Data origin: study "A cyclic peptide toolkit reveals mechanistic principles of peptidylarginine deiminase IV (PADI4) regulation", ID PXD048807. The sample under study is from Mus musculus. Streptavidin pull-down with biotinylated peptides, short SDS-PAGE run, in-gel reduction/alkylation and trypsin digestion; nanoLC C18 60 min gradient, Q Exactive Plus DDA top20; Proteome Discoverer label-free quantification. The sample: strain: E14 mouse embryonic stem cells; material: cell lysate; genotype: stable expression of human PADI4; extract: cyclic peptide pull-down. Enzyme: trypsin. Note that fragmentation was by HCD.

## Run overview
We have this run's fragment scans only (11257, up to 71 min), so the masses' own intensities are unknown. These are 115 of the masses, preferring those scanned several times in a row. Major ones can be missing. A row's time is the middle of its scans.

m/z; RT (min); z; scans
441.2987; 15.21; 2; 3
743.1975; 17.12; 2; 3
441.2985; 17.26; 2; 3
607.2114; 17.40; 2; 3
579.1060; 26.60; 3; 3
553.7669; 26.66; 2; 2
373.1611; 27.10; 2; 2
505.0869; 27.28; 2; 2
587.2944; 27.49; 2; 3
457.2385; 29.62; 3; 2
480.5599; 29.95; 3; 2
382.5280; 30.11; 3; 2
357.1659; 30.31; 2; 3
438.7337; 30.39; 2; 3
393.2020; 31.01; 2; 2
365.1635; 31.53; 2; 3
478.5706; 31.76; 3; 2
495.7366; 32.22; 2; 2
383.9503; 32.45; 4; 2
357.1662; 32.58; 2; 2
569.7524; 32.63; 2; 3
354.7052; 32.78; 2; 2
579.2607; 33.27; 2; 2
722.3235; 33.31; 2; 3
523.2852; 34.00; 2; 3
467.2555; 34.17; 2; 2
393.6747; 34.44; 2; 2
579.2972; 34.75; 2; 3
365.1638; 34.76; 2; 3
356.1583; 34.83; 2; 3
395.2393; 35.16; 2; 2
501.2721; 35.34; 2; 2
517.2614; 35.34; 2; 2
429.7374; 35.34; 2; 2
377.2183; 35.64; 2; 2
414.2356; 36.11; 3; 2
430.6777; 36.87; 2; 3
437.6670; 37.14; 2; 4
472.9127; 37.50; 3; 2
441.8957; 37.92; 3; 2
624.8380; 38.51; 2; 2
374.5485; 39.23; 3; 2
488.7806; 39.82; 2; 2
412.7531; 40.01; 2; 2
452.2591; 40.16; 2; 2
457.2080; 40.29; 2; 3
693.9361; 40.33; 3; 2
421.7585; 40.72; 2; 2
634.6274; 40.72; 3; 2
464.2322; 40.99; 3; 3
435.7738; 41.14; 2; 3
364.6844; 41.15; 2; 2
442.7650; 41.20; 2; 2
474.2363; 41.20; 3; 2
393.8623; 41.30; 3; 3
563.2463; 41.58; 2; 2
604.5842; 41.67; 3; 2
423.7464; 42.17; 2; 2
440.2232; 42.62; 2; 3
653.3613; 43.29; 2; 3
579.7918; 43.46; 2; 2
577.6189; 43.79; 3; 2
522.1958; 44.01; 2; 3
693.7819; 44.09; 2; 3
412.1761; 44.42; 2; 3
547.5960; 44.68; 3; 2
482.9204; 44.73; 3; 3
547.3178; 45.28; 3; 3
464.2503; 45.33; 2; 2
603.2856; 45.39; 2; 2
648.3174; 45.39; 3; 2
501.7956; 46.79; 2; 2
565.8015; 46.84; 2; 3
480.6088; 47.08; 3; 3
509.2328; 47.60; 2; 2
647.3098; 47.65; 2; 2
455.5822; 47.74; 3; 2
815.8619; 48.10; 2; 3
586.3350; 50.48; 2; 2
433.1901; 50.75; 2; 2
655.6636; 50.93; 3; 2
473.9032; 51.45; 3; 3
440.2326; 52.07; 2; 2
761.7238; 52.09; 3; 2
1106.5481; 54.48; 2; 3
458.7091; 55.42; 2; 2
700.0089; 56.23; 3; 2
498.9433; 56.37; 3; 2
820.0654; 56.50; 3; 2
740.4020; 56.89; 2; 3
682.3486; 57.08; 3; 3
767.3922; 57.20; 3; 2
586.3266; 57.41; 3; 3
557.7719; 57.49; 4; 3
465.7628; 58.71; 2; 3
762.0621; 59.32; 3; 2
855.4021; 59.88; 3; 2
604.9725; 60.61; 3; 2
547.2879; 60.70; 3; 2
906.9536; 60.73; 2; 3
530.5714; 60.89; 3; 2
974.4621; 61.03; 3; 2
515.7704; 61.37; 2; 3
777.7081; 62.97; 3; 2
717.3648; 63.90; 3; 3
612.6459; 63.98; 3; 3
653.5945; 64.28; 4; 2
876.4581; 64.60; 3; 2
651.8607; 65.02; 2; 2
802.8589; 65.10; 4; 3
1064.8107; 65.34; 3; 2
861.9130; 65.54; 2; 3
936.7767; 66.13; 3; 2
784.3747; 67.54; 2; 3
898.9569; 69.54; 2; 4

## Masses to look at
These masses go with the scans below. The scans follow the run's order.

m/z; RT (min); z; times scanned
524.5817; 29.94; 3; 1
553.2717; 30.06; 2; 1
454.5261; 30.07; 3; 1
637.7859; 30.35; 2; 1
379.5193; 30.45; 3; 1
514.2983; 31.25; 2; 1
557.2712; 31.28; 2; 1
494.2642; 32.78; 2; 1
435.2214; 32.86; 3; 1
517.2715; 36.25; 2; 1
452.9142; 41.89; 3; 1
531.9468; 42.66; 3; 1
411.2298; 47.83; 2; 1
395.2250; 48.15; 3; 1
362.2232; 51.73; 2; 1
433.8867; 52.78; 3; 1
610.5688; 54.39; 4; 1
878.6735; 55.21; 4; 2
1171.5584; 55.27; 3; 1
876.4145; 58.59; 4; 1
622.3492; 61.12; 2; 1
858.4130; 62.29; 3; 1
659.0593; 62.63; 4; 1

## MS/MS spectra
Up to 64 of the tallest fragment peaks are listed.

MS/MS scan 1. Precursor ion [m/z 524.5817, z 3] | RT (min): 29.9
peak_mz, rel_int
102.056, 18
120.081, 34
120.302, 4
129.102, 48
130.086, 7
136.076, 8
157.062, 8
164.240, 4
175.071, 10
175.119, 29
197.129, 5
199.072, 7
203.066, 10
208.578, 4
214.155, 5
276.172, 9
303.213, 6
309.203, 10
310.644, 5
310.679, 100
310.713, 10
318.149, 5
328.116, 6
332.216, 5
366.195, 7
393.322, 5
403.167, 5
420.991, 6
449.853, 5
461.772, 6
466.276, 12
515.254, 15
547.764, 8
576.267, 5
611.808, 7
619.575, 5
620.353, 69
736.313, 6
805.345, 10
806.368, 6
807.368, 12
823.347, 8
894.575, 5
Rank 1: SDFKEESEPGYKR
Confidence: secure, 99%
Annotated peaks: y(5)^2+ 310.679, y(5) 620.353, Imm-F 120.081, y(1) 175.119, Imm-E 102.056, y(3) 466.276, b(7)-H2O 805.345, b(2) 203.066, a(2) 175.071, internal FK 276.172, Imm-Y 136.076, y(9)^2+ 547.764, b(7) 823.347, y(10)^2+ 611.808, y(6)-H2O^2+ 366.195, y(2) 303.213, b(6) 736.313, b(7)-H2O^2+ 403.167

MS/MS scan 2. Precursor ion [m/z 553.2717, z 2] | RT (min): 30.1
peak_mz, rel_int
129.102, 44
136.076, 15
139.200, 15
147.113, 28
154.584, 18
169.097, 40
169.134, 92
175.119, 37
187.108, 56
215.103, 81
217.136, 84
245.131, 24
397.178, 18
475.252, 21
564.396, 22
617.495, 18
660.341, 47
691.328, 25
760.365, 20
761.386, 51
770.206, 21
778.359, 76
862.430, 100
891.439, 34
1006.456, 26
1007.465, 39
Rank 1: VDLSSEQAEK
Confidence: secure, 99%
Annotated peaks: b(2) 215.103, y(7) 778.359, a(2) 187.108, y(1)-H2O 129.102, y(8) 891.439, y(1) 147.113, y(6) 691.328, y(4) 475.252

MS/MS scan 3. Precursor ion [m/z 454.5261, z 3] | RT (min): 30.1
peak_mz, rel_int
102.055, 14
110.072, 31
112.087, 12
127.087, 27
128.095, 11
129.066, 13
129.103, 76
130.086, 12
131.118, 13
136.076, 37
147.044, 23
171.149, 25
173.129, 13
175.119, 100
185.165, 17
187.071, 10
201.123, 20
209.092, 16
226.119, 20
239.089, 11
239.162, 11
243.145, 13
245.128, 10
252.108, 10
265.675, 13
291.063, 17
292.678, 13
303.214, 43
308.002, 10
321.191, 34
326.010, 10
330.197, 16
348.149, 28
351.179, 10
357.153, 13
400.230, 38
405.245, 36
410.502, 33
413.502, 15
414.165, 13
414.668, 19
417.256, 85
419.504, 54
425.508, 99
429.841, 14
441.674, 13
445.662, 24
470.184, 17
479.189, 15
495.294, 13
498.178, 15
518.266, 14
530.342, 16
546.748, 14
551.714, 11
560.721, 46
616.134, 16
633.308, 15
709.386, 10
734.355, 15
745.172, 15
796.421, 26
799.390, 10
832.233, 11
Rank 1: NKYEDEINKR, carrying an iron(III) ion in place of three protons (+52.911 Da) at an undetermined site
Confidence: probable, 90%
Annotated peaks: y(1) 175.119, y(3) 417.256, y(2) 303.214, y(3)-NH3 400.230, Imm-Y 136.076, y(5)-H2O^2+ 321.191, b(2)-NH3 226.119, y(4) 530.342, y(5)^2+ 330.197, Imm-E 102.055, y(6)^2+ 414.165, y(4)^2+ 265.675, b(2) 243.145, Imm-R-NH3 112.087, b(6) 832.233

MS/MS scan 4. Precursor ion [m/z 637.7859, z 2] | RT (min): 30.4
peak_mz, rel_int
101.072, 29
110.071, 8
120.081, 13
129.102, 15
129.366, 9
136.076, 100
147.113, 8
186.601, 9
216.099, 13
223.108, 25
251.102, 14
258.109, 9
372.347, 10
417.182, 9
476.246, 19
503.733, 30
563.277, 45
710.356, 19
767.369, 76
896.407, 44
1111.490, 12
Rank 1: YSQEGFSGSGQK
Confidence: secure, 99%
Annotated peaks: Imm-Y 136.076, y(8) 767.369, y(6) 563.277, y(9) 896.407, y(10)-H2O^2+ 503.733, Imm-Q 101.072, a(2) 223.108, y(5) 476.246, y(1)-H2O 129.102, b(2) 251.102, internal SQ 216.099, Imm-F 120.081, y(11) 1111.490, internal QE 258.109, y(1) 147.113

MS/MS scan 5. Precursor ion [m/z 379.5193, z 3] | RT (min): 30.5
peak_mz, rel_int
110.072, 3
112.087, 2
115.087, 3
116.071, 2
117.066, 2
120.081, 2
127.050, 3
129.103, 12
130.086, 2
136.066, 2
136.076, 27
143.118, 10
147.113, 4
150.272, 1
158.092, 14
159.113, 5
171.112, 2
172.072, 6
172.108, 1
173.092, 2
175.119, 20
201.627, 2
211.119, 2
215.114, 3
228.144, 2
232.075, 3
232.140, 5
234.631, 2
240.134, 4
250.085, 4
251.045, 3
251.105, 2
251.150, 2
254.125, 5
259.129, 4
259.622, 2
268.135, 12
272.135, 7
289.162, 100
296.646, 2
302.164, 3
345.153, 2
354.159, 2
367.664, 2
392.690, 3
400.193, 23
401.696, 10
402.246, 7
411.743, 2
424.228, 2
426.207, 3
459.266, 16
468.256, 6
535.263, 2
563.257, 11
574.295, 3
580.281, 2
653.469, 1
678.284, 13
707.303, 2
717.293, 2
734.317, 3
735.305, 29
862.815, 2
Rank 1: GR[Methyl]GDYDGIGGR
Confidence: probable, 85%
Annotated peaks: y(3) 289.162, b(7) 735.305, Imm-Y 136.076, b(4) 400.193, y(1) 175.119, y(5) 459.266, y(1)-NH3 158.092, b(6) 678.284, b(5) 563.257, internal GI-CO 143.118, y(3)-NH3 272.135, y(4) 402.246, y(2) 232.140, y(2)-NH3 215.114, y(6) 574.295, b(2)-NH3 211.119, y(4)^2+ 201.627, a(5) 535.263, b(7)-H2O 717.293, Imm-R-NH3 112.087, internal GI 171.112, b(2) 228.144

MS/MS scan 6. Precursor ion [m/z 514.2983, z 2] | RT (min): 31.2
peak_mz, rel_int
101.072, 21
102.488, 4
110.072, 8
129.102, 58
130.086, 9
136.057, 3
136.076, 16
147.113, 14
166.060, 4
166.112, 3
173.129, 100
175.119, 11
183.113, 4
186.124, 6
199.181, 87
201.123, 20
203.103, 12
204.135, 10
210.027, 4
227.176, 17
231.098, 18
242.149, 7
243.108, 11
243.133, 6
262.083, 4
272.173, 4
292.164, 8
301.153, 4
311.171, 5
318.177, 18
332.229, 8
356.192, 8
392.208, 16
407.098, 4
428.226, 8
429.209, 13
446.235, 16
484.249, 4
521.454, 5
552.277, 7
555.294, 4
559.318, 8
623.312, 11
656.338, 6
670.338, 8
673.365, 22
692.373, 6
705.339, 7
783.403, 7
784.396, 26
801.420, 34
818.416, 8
Rank 1: LIQNIQNGK
Confidence: secure, 99%
Annotated peaks: a(2) 199.181, y(1)-H2O 129.102, y(7) 801.420, y(7)-NH3 784.396, y(6) 673.365, Imm-Q 101.072, y(3) 318.177, b(2) 227.176, y(4) 446.235, y(1) 147.113, y(4)-NH3 429.209, y(2) 204.135, y(1)-NH3 130.086, y(4)-H2O 428.226, y(5) 559.318, internal IQN 356.192, y(6)-NH3 656.338, y(2)-H2O 186.124, y(3)-NH3 301.153, internal QNIQ 484.249

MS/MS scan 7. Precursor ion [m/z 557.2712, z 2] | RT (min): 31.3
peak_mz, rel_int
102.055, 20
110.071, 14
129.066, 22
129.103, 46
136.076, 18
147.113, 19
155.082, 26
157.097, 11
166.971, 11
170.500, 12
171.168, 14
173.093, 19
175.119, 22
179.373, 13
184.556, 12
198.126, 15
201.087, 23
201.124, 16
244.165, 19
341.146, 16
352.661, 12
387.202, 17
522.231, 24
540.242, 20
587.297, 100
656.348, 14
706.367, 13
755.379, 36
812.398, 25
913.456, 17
Rank 1: EATGPAPSPMR
Confidence: secure, 99%
Annotated peaks: y(5) 587.297, y(7) 755.379, internal GP 155.082, b(2) 201.087, y(1) 175.119, a(1) 102.055, a(2) 173.093, y(9) 913.456, b(4)-H2O 341.146

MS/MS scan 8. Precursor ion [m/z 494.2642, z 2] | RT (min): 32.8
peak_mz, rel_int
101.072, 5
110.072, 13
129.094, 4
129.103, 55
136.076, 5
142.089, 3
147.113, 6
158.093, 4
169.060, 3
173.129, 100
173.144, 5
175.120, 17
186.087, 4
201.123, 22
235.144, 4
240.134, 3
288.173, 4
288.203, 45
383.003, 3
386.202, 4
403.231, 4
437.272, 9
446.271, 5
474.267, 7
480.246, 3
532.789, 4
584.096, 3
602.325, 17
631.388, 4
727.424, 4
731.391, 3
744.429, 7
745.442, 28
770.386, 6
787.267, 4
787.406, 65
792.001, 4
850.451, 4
Rank 1: SLGQQADIR
Confidence: secure, 99%
Annotated peaks: a(2) 173.129, y(7) 787.406, y(2) 288.203, b(2) 201.123, y(5) 602.325, y(1) 175.120, y(4) 474.267, y(7)-NH3 770.386, Imm-Q 101.072, y(3) 403.231, y(1)-NH3 158.093, internal GQ 186.087, b(4) 386.202, b(3)-H2O 240.134

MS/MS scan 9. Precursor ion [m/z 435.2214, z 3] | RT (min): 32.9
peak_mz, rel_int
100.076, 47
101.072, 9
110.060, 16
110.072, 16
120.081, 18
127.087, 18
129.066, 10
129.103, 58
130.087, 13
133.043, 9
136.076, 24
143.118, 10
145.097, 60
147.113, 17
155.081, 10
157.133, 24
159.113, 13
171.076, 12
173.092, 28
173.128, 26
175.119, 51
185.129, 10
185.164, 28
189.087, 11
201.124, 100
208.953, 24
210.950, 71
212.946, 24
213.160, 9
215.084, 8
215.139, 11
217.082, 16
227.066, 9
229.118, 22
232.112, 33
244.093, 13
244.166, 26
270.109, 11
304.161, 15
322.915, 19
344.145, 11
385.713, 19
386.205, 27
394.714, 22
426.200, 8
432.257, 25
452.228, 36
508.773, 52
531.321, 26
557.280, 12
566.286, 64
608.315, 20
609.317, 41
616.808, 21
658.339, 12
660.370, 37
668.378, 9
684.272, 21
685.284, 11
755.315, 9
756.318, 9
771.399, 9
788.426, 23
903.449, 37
Rank 1: ATDLDQEVKER
Confidence: secure, 99%
Annotated peaks: y(9)^2+ 566.286, a(2) 145.097, y(8)^2+ 508.773, y(1) 175.119, y(7) 903.449, y(5) 660.370, y(7)^2+ 452.228, b(2) 173.092, y(6)-NH3^2+ 386.205, y(4) 531.321, y(3) 432.257, y(6) 788.426, y(6)^2+ 394.714, y(10)^2+ 616.808, y(6)-H2O^2+ 385.713, y(2) 304.161, y(9)-H2O^2+ 557.280, b(3)-H2O 270.109, internal DLD 344.145, b(2)-H2O 155.081, Imm-Q 101.072, b(7)-H2O 755.315, y(6)-NH3 771.399

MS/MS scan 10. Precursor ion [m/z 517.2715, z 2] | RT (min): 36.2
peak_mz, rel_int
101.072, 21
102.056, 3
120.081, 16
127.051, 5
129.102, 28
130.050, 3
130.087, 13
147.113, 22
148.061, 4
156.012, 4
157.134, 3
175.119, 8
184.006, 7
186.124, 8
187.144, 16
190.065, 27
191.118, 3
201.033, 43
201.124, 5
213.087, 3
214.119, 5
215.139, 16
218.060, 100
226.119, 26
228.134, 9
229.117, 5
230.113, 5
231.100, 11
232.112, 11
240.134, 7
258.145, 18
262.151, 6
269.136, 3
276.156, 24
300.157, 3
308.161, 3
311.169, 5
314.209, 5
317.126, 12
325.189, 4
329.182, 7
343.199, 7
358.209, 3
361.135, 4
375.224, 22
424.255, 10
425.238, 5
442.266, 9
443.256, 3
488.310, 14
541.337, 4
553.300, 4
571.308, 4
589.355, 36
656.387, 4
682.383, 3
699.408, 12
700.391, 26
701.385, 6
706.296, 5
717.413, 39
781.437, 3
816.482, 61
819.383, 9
Rank 1: GC[Carbamidomethyl]VQTLVEK
Confidence: secure, 99%
Annotated peaks: b(2) 218.060, y(7) 816.482, y(6) 717.413, y(5) 589.355, y(1)-H2O 129.102, a(2) 190.065, y(6)-NH3 700.391, y(2) 276.156, y(1) 147.113, y(3) 375.224, Imm-Q 101.072, y(2)-H2O 258.145, internal TL 215.139, internal TL-CO 187.144, y(4) 488.310, y(1)-NH3 130.087, y(6)-H2O 699.408, b(3) 317.126, internal VQTL 442.266, internal VQ 228.134, internal QTL 343.199, internal VQT 329.182, internal VQT-H2O 311.169, internal VE-CO 201.124, internal QT 230.113, internal VE 229.117, internal TLV 314.209, internal QTL-H2O 325.189, Imm-E 102.056

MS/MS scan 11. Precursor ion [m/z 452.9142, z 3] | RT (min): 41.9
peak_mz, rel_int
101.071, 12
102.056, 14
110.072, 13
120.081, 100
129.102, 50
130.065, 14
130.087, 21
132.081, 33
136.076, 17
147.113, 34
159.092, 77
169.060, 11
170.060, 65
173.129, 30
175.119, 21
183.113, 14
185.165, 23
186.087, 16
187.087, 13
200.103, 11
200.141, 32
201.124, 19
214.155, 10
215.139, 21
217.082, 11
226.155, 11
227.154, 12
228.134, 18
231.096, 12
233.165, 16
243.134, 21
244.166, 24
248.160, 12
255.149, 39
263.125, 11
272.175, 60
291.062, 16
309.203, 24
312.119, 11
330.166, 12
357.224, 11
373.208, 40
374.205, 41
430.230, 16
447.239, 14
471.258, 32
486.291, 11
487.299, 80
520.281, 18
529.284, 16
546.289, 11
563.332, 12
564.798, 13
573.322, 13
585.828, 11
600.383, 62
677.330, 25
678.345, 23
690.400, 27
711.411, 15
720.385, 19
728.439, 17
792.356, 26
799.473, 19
Rank 1: WIEEAQLSRPK
Confidence: secure, 99%
Annotated peaks: y(4) 487.299, Imm-W 159.092, y(5) 600.383, a(2) 272.175, y(1)-H2O 129.102, y(1) 147.113, y(2) 244.166, y(1)-NH3 130.087, y(7) 799.473, y(9)-H2O^2+ 520.281, y(6) 728.439, y(9)^2+ 529.284, y(6)-NH3 711.411, Imm-E 102.056, parent-NH3^3+ 447.239, Imm-Q 101.071, y(2)-H2O 226.155, internal LSR 357.224, y(10)^2+ 585.828

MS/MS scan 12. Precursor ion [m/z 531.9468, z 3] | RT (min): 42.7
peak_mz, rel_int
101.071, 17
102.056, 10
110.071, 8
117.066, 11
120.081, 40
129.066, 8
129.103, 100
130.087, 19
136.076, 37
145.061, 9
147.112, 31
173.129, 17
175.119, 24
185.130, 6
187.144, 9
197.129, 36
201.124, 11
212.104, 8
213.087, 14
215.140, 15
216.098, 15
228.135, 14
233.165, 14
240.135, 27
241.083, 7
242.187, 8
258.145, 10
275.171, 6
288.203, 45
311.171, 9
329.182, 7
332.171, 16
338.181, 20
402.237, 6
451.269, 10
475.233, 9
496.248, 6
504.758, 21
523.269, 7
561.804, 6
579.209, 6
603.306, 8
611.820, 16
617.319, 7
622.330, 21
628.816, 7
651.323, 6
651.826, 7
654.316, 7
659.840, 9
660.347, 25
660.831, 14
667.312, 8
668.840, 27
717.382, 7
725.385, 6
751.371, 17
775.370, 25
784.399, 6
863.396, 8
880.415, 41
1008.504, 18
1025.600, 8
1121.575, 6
Rank 1: GSLNTLKEEGNLYR
Confidence: secure, 99%
Annotated peaks: y(7) 880.415, Imm-Y 136.076, b(3)-H2O 240.135, y(11)^2+ 668.840, y(1) 175.119, y(5) 622.330, y(8)^2+ 504.758, y(2) 338.181, y(8) 1008.504, y(6) 751.371, y(10)^2+ 611.820, a(2) 117.066, y(3) 451.269, b(3) 258.145, Imm-E 102.056, y(11)-H2O^2+ 659.840, internal LNT-H2O 311.171, b(2) 145.061, y(10)-NH3^2+ 603.306, y(7)-NH3 863.396, b(12)^2+ 628.816, internal LNT 329.182, y(12)^2+ 725.385, y(8)-NH3^2+ 496.248, y(9) 1121.575

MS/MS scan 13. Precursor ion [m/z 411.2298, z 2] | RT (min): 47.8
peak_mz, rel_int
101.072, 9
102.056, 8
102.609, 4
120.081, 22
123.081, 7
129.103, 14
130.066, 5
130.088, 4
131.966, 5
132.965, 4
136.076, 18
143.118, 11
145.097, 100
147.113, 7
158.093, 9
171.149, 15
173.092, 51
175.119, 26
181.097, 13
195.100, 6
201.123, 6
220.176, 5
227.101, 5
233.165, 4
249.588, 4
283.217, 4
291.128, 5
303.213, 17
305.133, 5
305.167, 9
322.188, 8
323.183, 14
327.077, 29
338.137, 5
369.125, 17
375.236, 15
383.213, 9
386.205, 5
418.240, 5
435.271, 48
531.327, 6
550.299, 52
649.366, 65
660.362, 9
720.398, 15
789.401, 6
Rank 1: TAVDLFR
Confidence: secure, 99%
Annotated peaks: a(2) 145.097, y(5) 649.366, y(4) 550.299, b(2) 173.092, y(3) 435.271, y(1) 175.119, Imm-F 120.081, y(6) 720.398, y(1)-NH3 158.093, y(2) 322.188

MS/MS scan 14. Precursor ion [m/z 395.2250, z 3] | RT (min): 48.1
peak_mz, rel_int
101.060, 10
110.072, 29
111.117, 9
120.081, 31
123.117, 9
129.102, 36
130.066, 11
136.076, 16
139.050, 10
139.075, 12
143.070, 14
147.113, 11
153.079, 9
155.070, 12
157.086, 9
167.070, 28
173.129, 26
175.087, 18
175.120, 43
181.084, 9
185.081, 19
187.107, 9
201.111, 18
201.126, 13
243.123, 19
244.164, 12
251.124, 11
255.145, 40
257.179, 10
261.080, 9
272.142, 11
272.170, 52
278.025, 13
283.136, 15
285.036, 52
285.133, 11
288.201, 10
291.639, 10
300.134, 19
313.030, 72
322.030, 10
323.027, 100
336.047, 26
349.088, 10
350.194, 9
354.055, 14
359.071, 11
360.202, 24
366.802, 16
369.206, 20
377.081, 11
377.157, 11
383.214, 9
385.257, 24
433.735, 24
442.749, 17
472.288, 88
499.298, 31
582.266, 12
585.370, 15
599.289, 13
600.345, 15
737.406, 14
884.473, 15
Rank 1: VSLFHTPNLR
Confidence: secure, 99%
Annotated peaks: y(1) 175.120, y(4) 499.298, Imm-F 120.081, Imm-H 110.072, y(7)-H2O^2+ 433.735, y(6)-H2O^2+ 360.202, y(6)^2+ 369.206, y(5) 600.345, y(7) 884.473, y(6) 737.406, y(2) 288.201, b(2) 187.107

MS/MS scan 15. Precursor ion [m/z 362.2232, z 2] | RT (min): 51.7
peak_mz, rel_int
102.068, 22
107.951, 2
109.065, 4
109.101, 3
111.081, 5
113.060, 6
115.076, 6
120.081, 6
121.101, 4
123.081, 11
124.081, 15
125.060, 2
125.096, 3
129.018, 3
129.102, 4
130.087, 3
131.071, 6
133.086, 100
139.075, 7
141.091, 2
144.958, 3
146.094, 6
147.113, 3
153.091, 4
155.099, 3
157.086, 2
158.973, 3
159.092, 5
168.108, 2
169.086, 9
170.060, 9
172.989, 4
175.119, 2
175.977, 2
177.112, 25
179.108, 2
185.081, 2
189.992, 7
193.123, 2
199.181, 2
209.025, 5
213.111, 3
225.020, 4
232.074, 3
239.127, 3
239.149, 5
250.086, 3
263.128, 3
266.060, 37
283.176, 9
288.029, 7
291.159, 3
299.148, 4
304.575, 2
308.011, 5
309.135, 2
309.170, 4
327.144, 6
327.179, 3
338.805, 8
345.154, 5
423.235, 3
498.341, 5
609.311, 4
Rank 1: unassigned

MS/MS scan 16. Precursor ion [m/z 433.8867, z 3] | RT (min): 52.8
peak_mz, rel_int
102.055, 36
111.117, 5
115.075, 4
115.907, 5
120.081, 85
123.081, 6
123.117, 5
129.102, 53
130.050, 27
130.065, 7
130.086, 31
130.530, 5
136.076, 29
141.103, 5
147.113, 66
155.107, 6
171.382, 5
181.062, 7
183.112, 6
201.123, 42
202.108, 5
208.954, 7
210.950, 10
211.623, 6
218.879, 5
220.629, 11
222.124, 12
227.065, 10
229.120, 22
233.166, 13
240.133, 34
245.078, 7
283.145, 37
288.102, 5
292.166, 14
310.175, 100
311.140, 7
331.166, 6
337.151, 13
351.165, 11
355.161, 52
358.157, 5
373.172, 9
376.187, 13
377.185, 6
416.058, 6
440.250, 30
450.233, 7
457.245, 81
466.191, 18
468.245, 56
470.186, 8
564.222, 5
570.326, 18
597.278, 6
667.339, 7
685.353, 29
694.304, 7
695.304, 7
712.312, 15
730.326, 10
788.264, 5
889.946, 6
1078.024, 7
Rank 1: EKDLEDLFYK
Confidence: secure, 99%
Annotated peaks: y(2) 310.175, Imm-F 120.081, y(3) 457.245, y(1) 147.113, b(4)-H2O 468.245, y(1)-H2O 129.102, b(3)-H2O 355.161, internal DL-CO 201.123, internal FY-CO 283.145, a(1) 102.055, b(2)-H2O 240.133, y(1)-NH3 130.086, y(5) 685.353, Imm-Y 136.076, internal DL 229.120, y(4) 570.326, b(6)-H2O 712.312, y(2)-H2O 292.166, internal DLF 376.187, b(6) 730.326, internal ED-H2O 227.065, b(3) 373.172, internal FY 311.140, y(5)-H2O 667.339, internal ED 245.078

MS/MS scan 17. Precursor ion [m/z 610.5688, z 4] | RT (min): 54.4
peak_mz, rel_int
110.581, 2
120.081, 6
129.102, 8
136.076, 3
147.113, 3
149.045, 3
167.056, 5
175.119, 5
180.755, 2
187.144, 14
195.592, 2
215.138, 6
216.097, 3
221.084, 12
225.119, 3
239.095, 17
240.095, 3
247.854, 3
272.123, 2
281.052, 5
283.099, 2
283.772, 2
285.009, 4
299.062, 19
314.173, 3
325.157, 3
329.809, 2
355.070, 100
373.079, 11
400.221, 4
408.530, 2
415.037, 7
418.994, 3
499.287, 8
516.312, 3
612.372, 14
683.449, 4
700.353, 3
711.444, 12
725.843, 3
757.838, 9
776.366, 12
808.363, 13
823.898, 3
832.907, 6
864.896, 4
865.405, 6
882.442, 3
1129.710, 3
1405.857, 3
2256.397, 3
Rank 1: KGDVVIVLTGW[Dioxidation]RPGSGFTNTM[Oxidation]R
Confidence: outside chance, 30%
Annotated peaks: b(6) 612.372, y(14)^2+ 808.363, y(14)-CH4SO^2+ 776.366, b(7) 711.444, y(13)^2+ 757.838, b(5) 499.287, Imm-F 120.081, y(15)-CH4SO^2+ 832.907, y(15)^2+ 13C 865.405, y(1) 175.119, b(4) 400.221, y(15)^2+ 864.896, y(13)-CH4SO^2+ 725.843

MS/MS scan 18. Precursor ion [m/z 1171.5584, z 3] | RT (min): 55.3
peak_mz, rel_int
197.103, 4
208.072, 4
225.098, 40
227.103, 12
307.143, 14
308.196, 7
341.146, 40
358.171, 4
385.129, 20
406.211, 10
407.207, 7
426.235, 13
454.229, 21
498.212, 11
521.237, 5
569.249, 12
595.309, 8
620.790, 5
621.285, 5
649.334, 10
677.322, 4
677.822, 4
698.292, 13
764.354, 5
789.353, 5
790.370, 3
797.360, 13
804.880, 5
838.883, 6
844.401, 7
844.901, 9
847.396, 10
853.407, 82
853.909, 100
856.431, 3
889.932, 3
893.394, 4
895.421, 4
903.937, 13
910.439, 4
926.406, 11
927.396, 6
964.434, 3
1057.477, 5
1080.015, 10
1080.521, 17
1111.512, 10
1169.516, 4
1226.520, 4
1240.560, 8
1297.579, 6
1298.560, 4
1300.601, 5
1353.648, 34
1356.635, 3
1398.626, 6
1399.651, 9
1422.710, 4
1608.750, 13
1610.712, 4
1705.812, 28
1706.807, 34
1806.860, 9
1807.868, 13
Rank 1: SHC[Carbamidomethyl]IAEVEKDAIPENLPPLTADFAEDKDVC[Carbamidomethyl]K with an M+1 precursor
Confidence: probable, 85%
Annotated peaks: y(15)^2+ 13C 853.909, y(15)^2+ 853.407, internal PEN 341.146, b(2) 225.098, b(12) 1353.648, y(15) 13C 1706.807, y(15) 1705.812, internal IPEN 454.229, b(3) 385.129, y(19)^2+ 13C 1080.521, y(2) 307.143, y(14) 1608.750, b(7) 797.360, b(6) 698.292, b(16) 13C 1807.868, b(16)^2+ 903.937, b(5) 569.249, internal PE 227.103, b(4) 498.212, b(8) 926.406, y(3) 406.211, b(15)^2+ 847.396, y(19)^2+ 1080.015, y(5) 649.334, y(9) 1111.512, y(15)-NH3^2+ 844.901, b(16) 1806.860, internal PPLTAD 595.309, b(11) 1240.560, y(15)-H2O^2+ 844.401, internal LPP 308.196, b(15)-NH3^2+ 838.883, y(12) 1398.626, y(11) 1297.579, y(6) 764.354, y(14)^2+ 804.880, b(11)^2+ 620.790, y(4) 521.237, b(12)^2+ 13C 677.822, b(10) 1169.516, y(7) 893.394, b(16)-NH3^2+ 895.421, y(10) 1226.520, b(12)^2+ 677.322, a(2) 197.103, y(8) 964.434, b(14)^2+ 790.370

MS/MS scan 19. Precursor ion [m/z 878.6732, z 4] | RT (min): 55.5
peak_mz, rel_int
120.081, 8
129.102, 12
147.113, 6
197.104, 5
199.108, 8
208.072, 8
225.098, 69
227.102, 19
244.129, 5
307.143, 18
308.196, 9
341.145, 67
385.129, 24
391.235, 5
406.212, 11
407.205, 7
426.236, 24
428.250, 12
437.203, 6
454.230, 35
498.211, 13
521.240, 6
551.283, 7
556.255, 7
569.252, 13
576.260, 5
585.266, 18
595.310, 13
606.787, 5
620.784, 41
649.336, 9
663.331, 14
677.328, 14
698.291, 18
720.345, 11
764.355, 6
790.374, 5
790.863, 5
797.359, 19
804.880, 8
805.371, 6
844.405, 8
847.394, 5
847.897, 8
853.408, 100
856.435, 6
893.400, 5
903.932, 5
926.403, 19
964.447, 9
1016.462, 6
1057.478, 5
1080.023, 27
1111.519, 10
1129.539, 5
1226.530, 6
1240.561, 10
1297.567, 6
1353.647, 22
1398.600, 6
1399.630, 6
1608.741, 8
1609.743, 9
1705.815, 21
Rank 1: SHC[Carbamidomethyl]IAEVEKDAIPENLPPLTADFAEDKDVC[Carbamidomethyl]K
Confidence: secure, 99%
Annotated peaks: y(15)^2+ 853.408, b(2) 225.098, internal PEN 341.145, b(11)^2+ 620.784, internal IPEN 454.230, y(19)^2+ 1080.023, b(3) 385.129, b(12) 1353.647, y(15) 1705.815, b(7) 797.359, internal PE 227.102, b(8) 926.403, b(6) 698.291, b(10)^2+ 585.266, y(2) 307.143, b(12)^2+ 677.328, internal PPLTAD 595.310, b(5) 569.252, b(4) 498.211, internal KDAI 428.250, y(1)-H2O 129.102, y(3) 406.212, y(19)^3+ 720.345, b(11) 1240.561, y(9) 1111.519, y(14) 13C 1609.743, internal LPP 308.196, y(5) 649.336, y(8) 964.447, internal PE-CO 199.108, y(14)^2+ 804.880, y(14) 1608.741, y(15)-H2O^2+ 844.405, Imm-F 120.081, b(15)^2+ 13C 847.897, internal PENLP 551.283, y(9)^2+ 556.255, y(11) 1297.567, y(6) 764.355, y(1) 147.113, y(4) 521.240, y(12) 1398.600, y(10) 1226.530, a(2) 197.104, b(16)^2+ 903.932, b(15)^2+ 847.394, internal KD 244.129, b(10)-H2O^2+ 576.260, b(14)^2+ 790.374, y(7) 893.400

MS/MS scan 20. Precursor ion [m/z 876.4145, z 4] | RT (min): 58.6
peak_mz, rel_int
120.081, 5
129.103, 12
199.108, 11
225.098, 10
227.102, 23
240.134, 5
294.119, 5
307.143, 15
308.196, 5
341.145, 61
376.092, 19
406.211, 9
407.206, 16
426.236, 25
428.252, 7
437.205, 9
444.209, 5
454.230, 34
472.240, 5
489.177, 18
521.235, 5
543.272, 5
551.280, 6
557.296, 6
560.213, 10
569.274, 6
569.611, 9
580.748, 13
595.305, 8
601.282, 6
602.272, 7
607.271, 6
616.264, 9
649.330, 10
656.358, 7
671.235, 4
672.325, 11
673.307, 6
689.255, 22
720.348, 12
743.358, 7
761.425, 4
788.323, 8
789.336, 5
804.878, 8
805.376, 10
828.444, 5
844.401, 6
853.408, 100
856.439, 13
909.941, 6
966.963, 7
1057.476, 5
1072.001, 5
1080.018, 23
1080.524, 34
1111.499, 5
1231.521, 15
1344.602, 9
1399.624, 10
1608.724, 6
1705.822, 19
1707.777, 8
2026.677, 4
Relative to scan 19, this peptide measures about 9.03 Da lighter. Shared peaks include scan 19's y(4), y(5), y(9), y(14)^2+, y(15), y(15)^2+, y(19)^2+ and y(19)^3+. Moved by the same mass: that scan's b(3) to 376.092, b(4) to 489.177, b(5) to 560.213, b(6) to 689.255, b(7) to 788.323.
Rank 1: SHC[Trioxidation]IAEVEKDAIPENLPPLTADFAEDKDVC[Carbamidomethyl]K
Confidence: probable, 90%
Annotated peaks: y(15)^2+ 853.408, internal PEN 341.145, y(19)^2+ 13C 1080.524, internal IPEN 454.230, y(19)^2+ 1080.018, internal PE 227.102, b(6) 689.255, b(3) 376.092, y(15) 1705.822, b(4) 489.177, y(2) 307.143, b(11) 1231.521, b(10)^2+ 580.748, y(19)^3+ 720.348, y(1)-H2O 129.103, internal PE-CO 199.108, b(5) 560.213, y(5) 649.330, b(2) 225.098, y(14)^2+ 13C 805.376, b(11)^2+ 616.264, y(3) 406.211, y(15)^3+ 13C 569.611, b(12) 1344.602, b(7) 788.323, internal PPLTAD 595.305, y(14)^2+ 804.878, y(17)^2+ 966.963, internal KDAI 428.252, y(16)^2+ 909.941, internal PENLP 551.280, y(15)-H2O^2+ 844.401, y(15)^3+ 569.274, internal EKDA 444.209, internal LPP 308.196, y(9) 1111.499, Imm-F 120.081, y(4) 521.235, internal VEKD 472.240

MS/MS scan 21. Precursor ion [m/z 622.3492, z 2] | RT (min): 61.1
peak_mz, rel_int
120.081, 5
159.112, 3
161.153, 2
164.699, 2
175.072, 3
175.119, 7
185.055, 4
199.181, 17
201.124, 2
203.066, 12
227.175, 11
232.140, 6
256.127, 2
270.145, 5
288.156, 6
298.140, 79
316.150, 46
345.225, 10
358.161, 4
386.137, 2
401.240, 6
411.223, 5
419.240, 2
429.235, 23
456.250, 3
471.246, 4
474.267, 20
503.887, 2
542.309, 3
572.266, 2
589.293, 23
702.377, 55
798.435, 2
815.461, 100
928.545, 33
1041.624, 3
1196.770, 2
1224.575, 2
Rank 1: DSLIIIDELGR
Confidence: secure, 99%
Annotated peaks: y(7) 815.461, b(3)-H2O 298.140, y(6) 702.377, b(3) 316.150, y(8) 928.545, b(4) 429.235, y(5) 589.293, y(4) 474.267, internal LI-CO 199.181, b(2) 203.066, internal LI 227.175, y(3) 345.225, y(1) 175.119, y(2) 232.140, a(4) 401.240, a(3) 288.156, b(4)-H2O 411.223, b(2)-H2O 185.055, internal IIDE 471.246, internal IDE 358.161, a(2) 175.072, y(9) 1041.624, y(7)-NH3 798.435, y(5)-NH3 572.266, internal SL 201.124

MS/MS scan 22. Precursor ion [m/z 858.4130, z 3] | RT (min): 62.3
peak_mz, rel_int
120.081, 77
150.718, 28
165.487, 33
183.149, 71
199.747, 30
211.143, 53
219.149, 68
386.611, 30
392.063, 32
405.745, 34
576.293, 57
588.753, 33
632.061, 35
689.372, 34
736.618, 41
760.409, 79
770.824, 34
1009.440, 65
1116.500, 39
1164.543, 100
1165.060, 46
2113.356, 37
Rank 1: no peptide assigned

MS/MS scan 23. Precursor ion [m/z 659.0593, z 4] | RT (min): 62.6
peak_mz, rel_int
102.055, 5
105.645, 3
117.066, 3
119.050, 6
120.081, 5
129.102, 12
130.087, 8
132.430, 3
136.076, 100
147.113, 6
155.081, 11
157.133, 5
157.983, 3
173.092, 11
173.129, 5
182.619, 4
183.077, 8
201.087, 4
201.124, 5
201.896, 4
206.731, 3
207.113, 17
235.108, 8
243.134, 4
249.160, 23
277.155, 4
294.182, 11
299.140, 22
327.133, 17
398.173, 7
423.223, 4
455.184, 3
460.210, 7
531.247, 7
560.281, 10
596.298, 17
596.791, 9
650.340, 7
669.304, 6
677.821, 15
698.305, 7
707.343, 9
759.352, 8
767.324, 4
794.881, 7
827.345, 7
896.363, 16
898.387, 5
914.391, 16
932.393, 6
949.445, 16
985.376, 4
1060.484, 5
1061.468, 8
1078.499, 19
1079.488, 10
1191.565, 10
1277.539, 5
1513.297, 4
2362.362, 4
Rank 1: EAGSQKDESLAYYIENQFHEFK
Confidence: secure, 99%
Annotated peaks: Imm-Y 136.076, y(8) 1078.499, y(9)^2+ 596.298, b(4)-H2O 327.133, internal AY-CO 207.113, b(9)-H2O 914.391, y(7) 949.445, y(10)^2+ 677.821, y(1)-H2O 129.102, a(2) 173.092, y(2) 294.182, y(9) 1191.565, y(4) 560.281, y(5) 707.343, internal AY 235.108, y(1)-NH3 130.087, y(11)^2+ 759.352, y(8)-NH3 1061.468, b(2)-H2O 183.077, internal AYY 398.173, b(8)-H2O 827.345, y(8)-NH3^2+ 531.247, b(7)-H2O 698.305, y(12)^2+ 794.881, b(9) 932.393, y(1) 147.113, y(10)-NH3^2+ 669.304, a(1) 102.055, internal SL 201.124, y(8)-H2O 1060.484, internal SL-CO 173.129, Imm-F 120.081, b(2) 201.087, y(3) 423.223, internal IE 243.134, y(2)-NH3 277.155, b(5)-H2O 455.184

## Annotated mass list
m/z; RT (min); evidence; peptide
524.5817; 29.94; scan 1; SDFKEESEPGYKR
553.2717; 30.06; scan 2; VDLSSEQAEK
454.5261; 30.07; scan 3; NKYEDEINKR, carrying an iron(III) ion in place of three protons (+52.911 Da) at an undetermined site
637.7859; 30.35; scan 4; YSQEGFSGSGQK
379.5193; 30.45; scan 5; GR[Methyl]GDYDGIGGR
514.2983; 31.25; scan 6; LIQNIQNGK
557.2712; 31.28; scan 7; EATGPAPSPMR
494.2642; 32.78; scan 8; SLGQQADIR
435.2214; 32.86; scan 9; ATDLDQEVKER
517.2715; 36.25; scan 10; GC[Carbamidomethyl]VQTLVEK
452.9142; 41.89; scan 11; WIEEAQLSRPK
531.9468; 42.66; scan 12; GSLNTLKEEGNLYR
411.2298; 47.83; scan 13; TAVDLFR
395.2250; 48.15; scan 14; VSLFHTPNLR
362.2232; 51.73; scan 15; not assigned
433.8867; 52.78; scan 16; EKDLEDLFYK
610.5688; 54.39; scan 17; KGDVVIVLTGW[Dioxidation]RPGSGFTNTM[Oxidation]R (only a guess)
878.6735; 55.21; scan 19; SHC[Carbamidomethyl]IAEVEKDAIPENLPPLTADFAEDKDVC[Carbamidomethyl]K
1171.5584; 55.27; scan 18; SHC[Carbamidomethyl]IAEVEKDAIPENLPPLTADFAEDKDVC[Carbamidomethyl]K with an M+1 precursor
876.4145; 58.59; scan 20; SHC[Trioxidation]IAEVEKDAIPENLPPLTADFAEDKDVC[Carbamidomethyl]K
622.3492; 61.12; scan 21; DSLIIIDELGR
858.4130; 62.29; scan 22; not assigned
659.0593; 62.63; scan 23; EAGSQKDESLAYYIENQFHEFK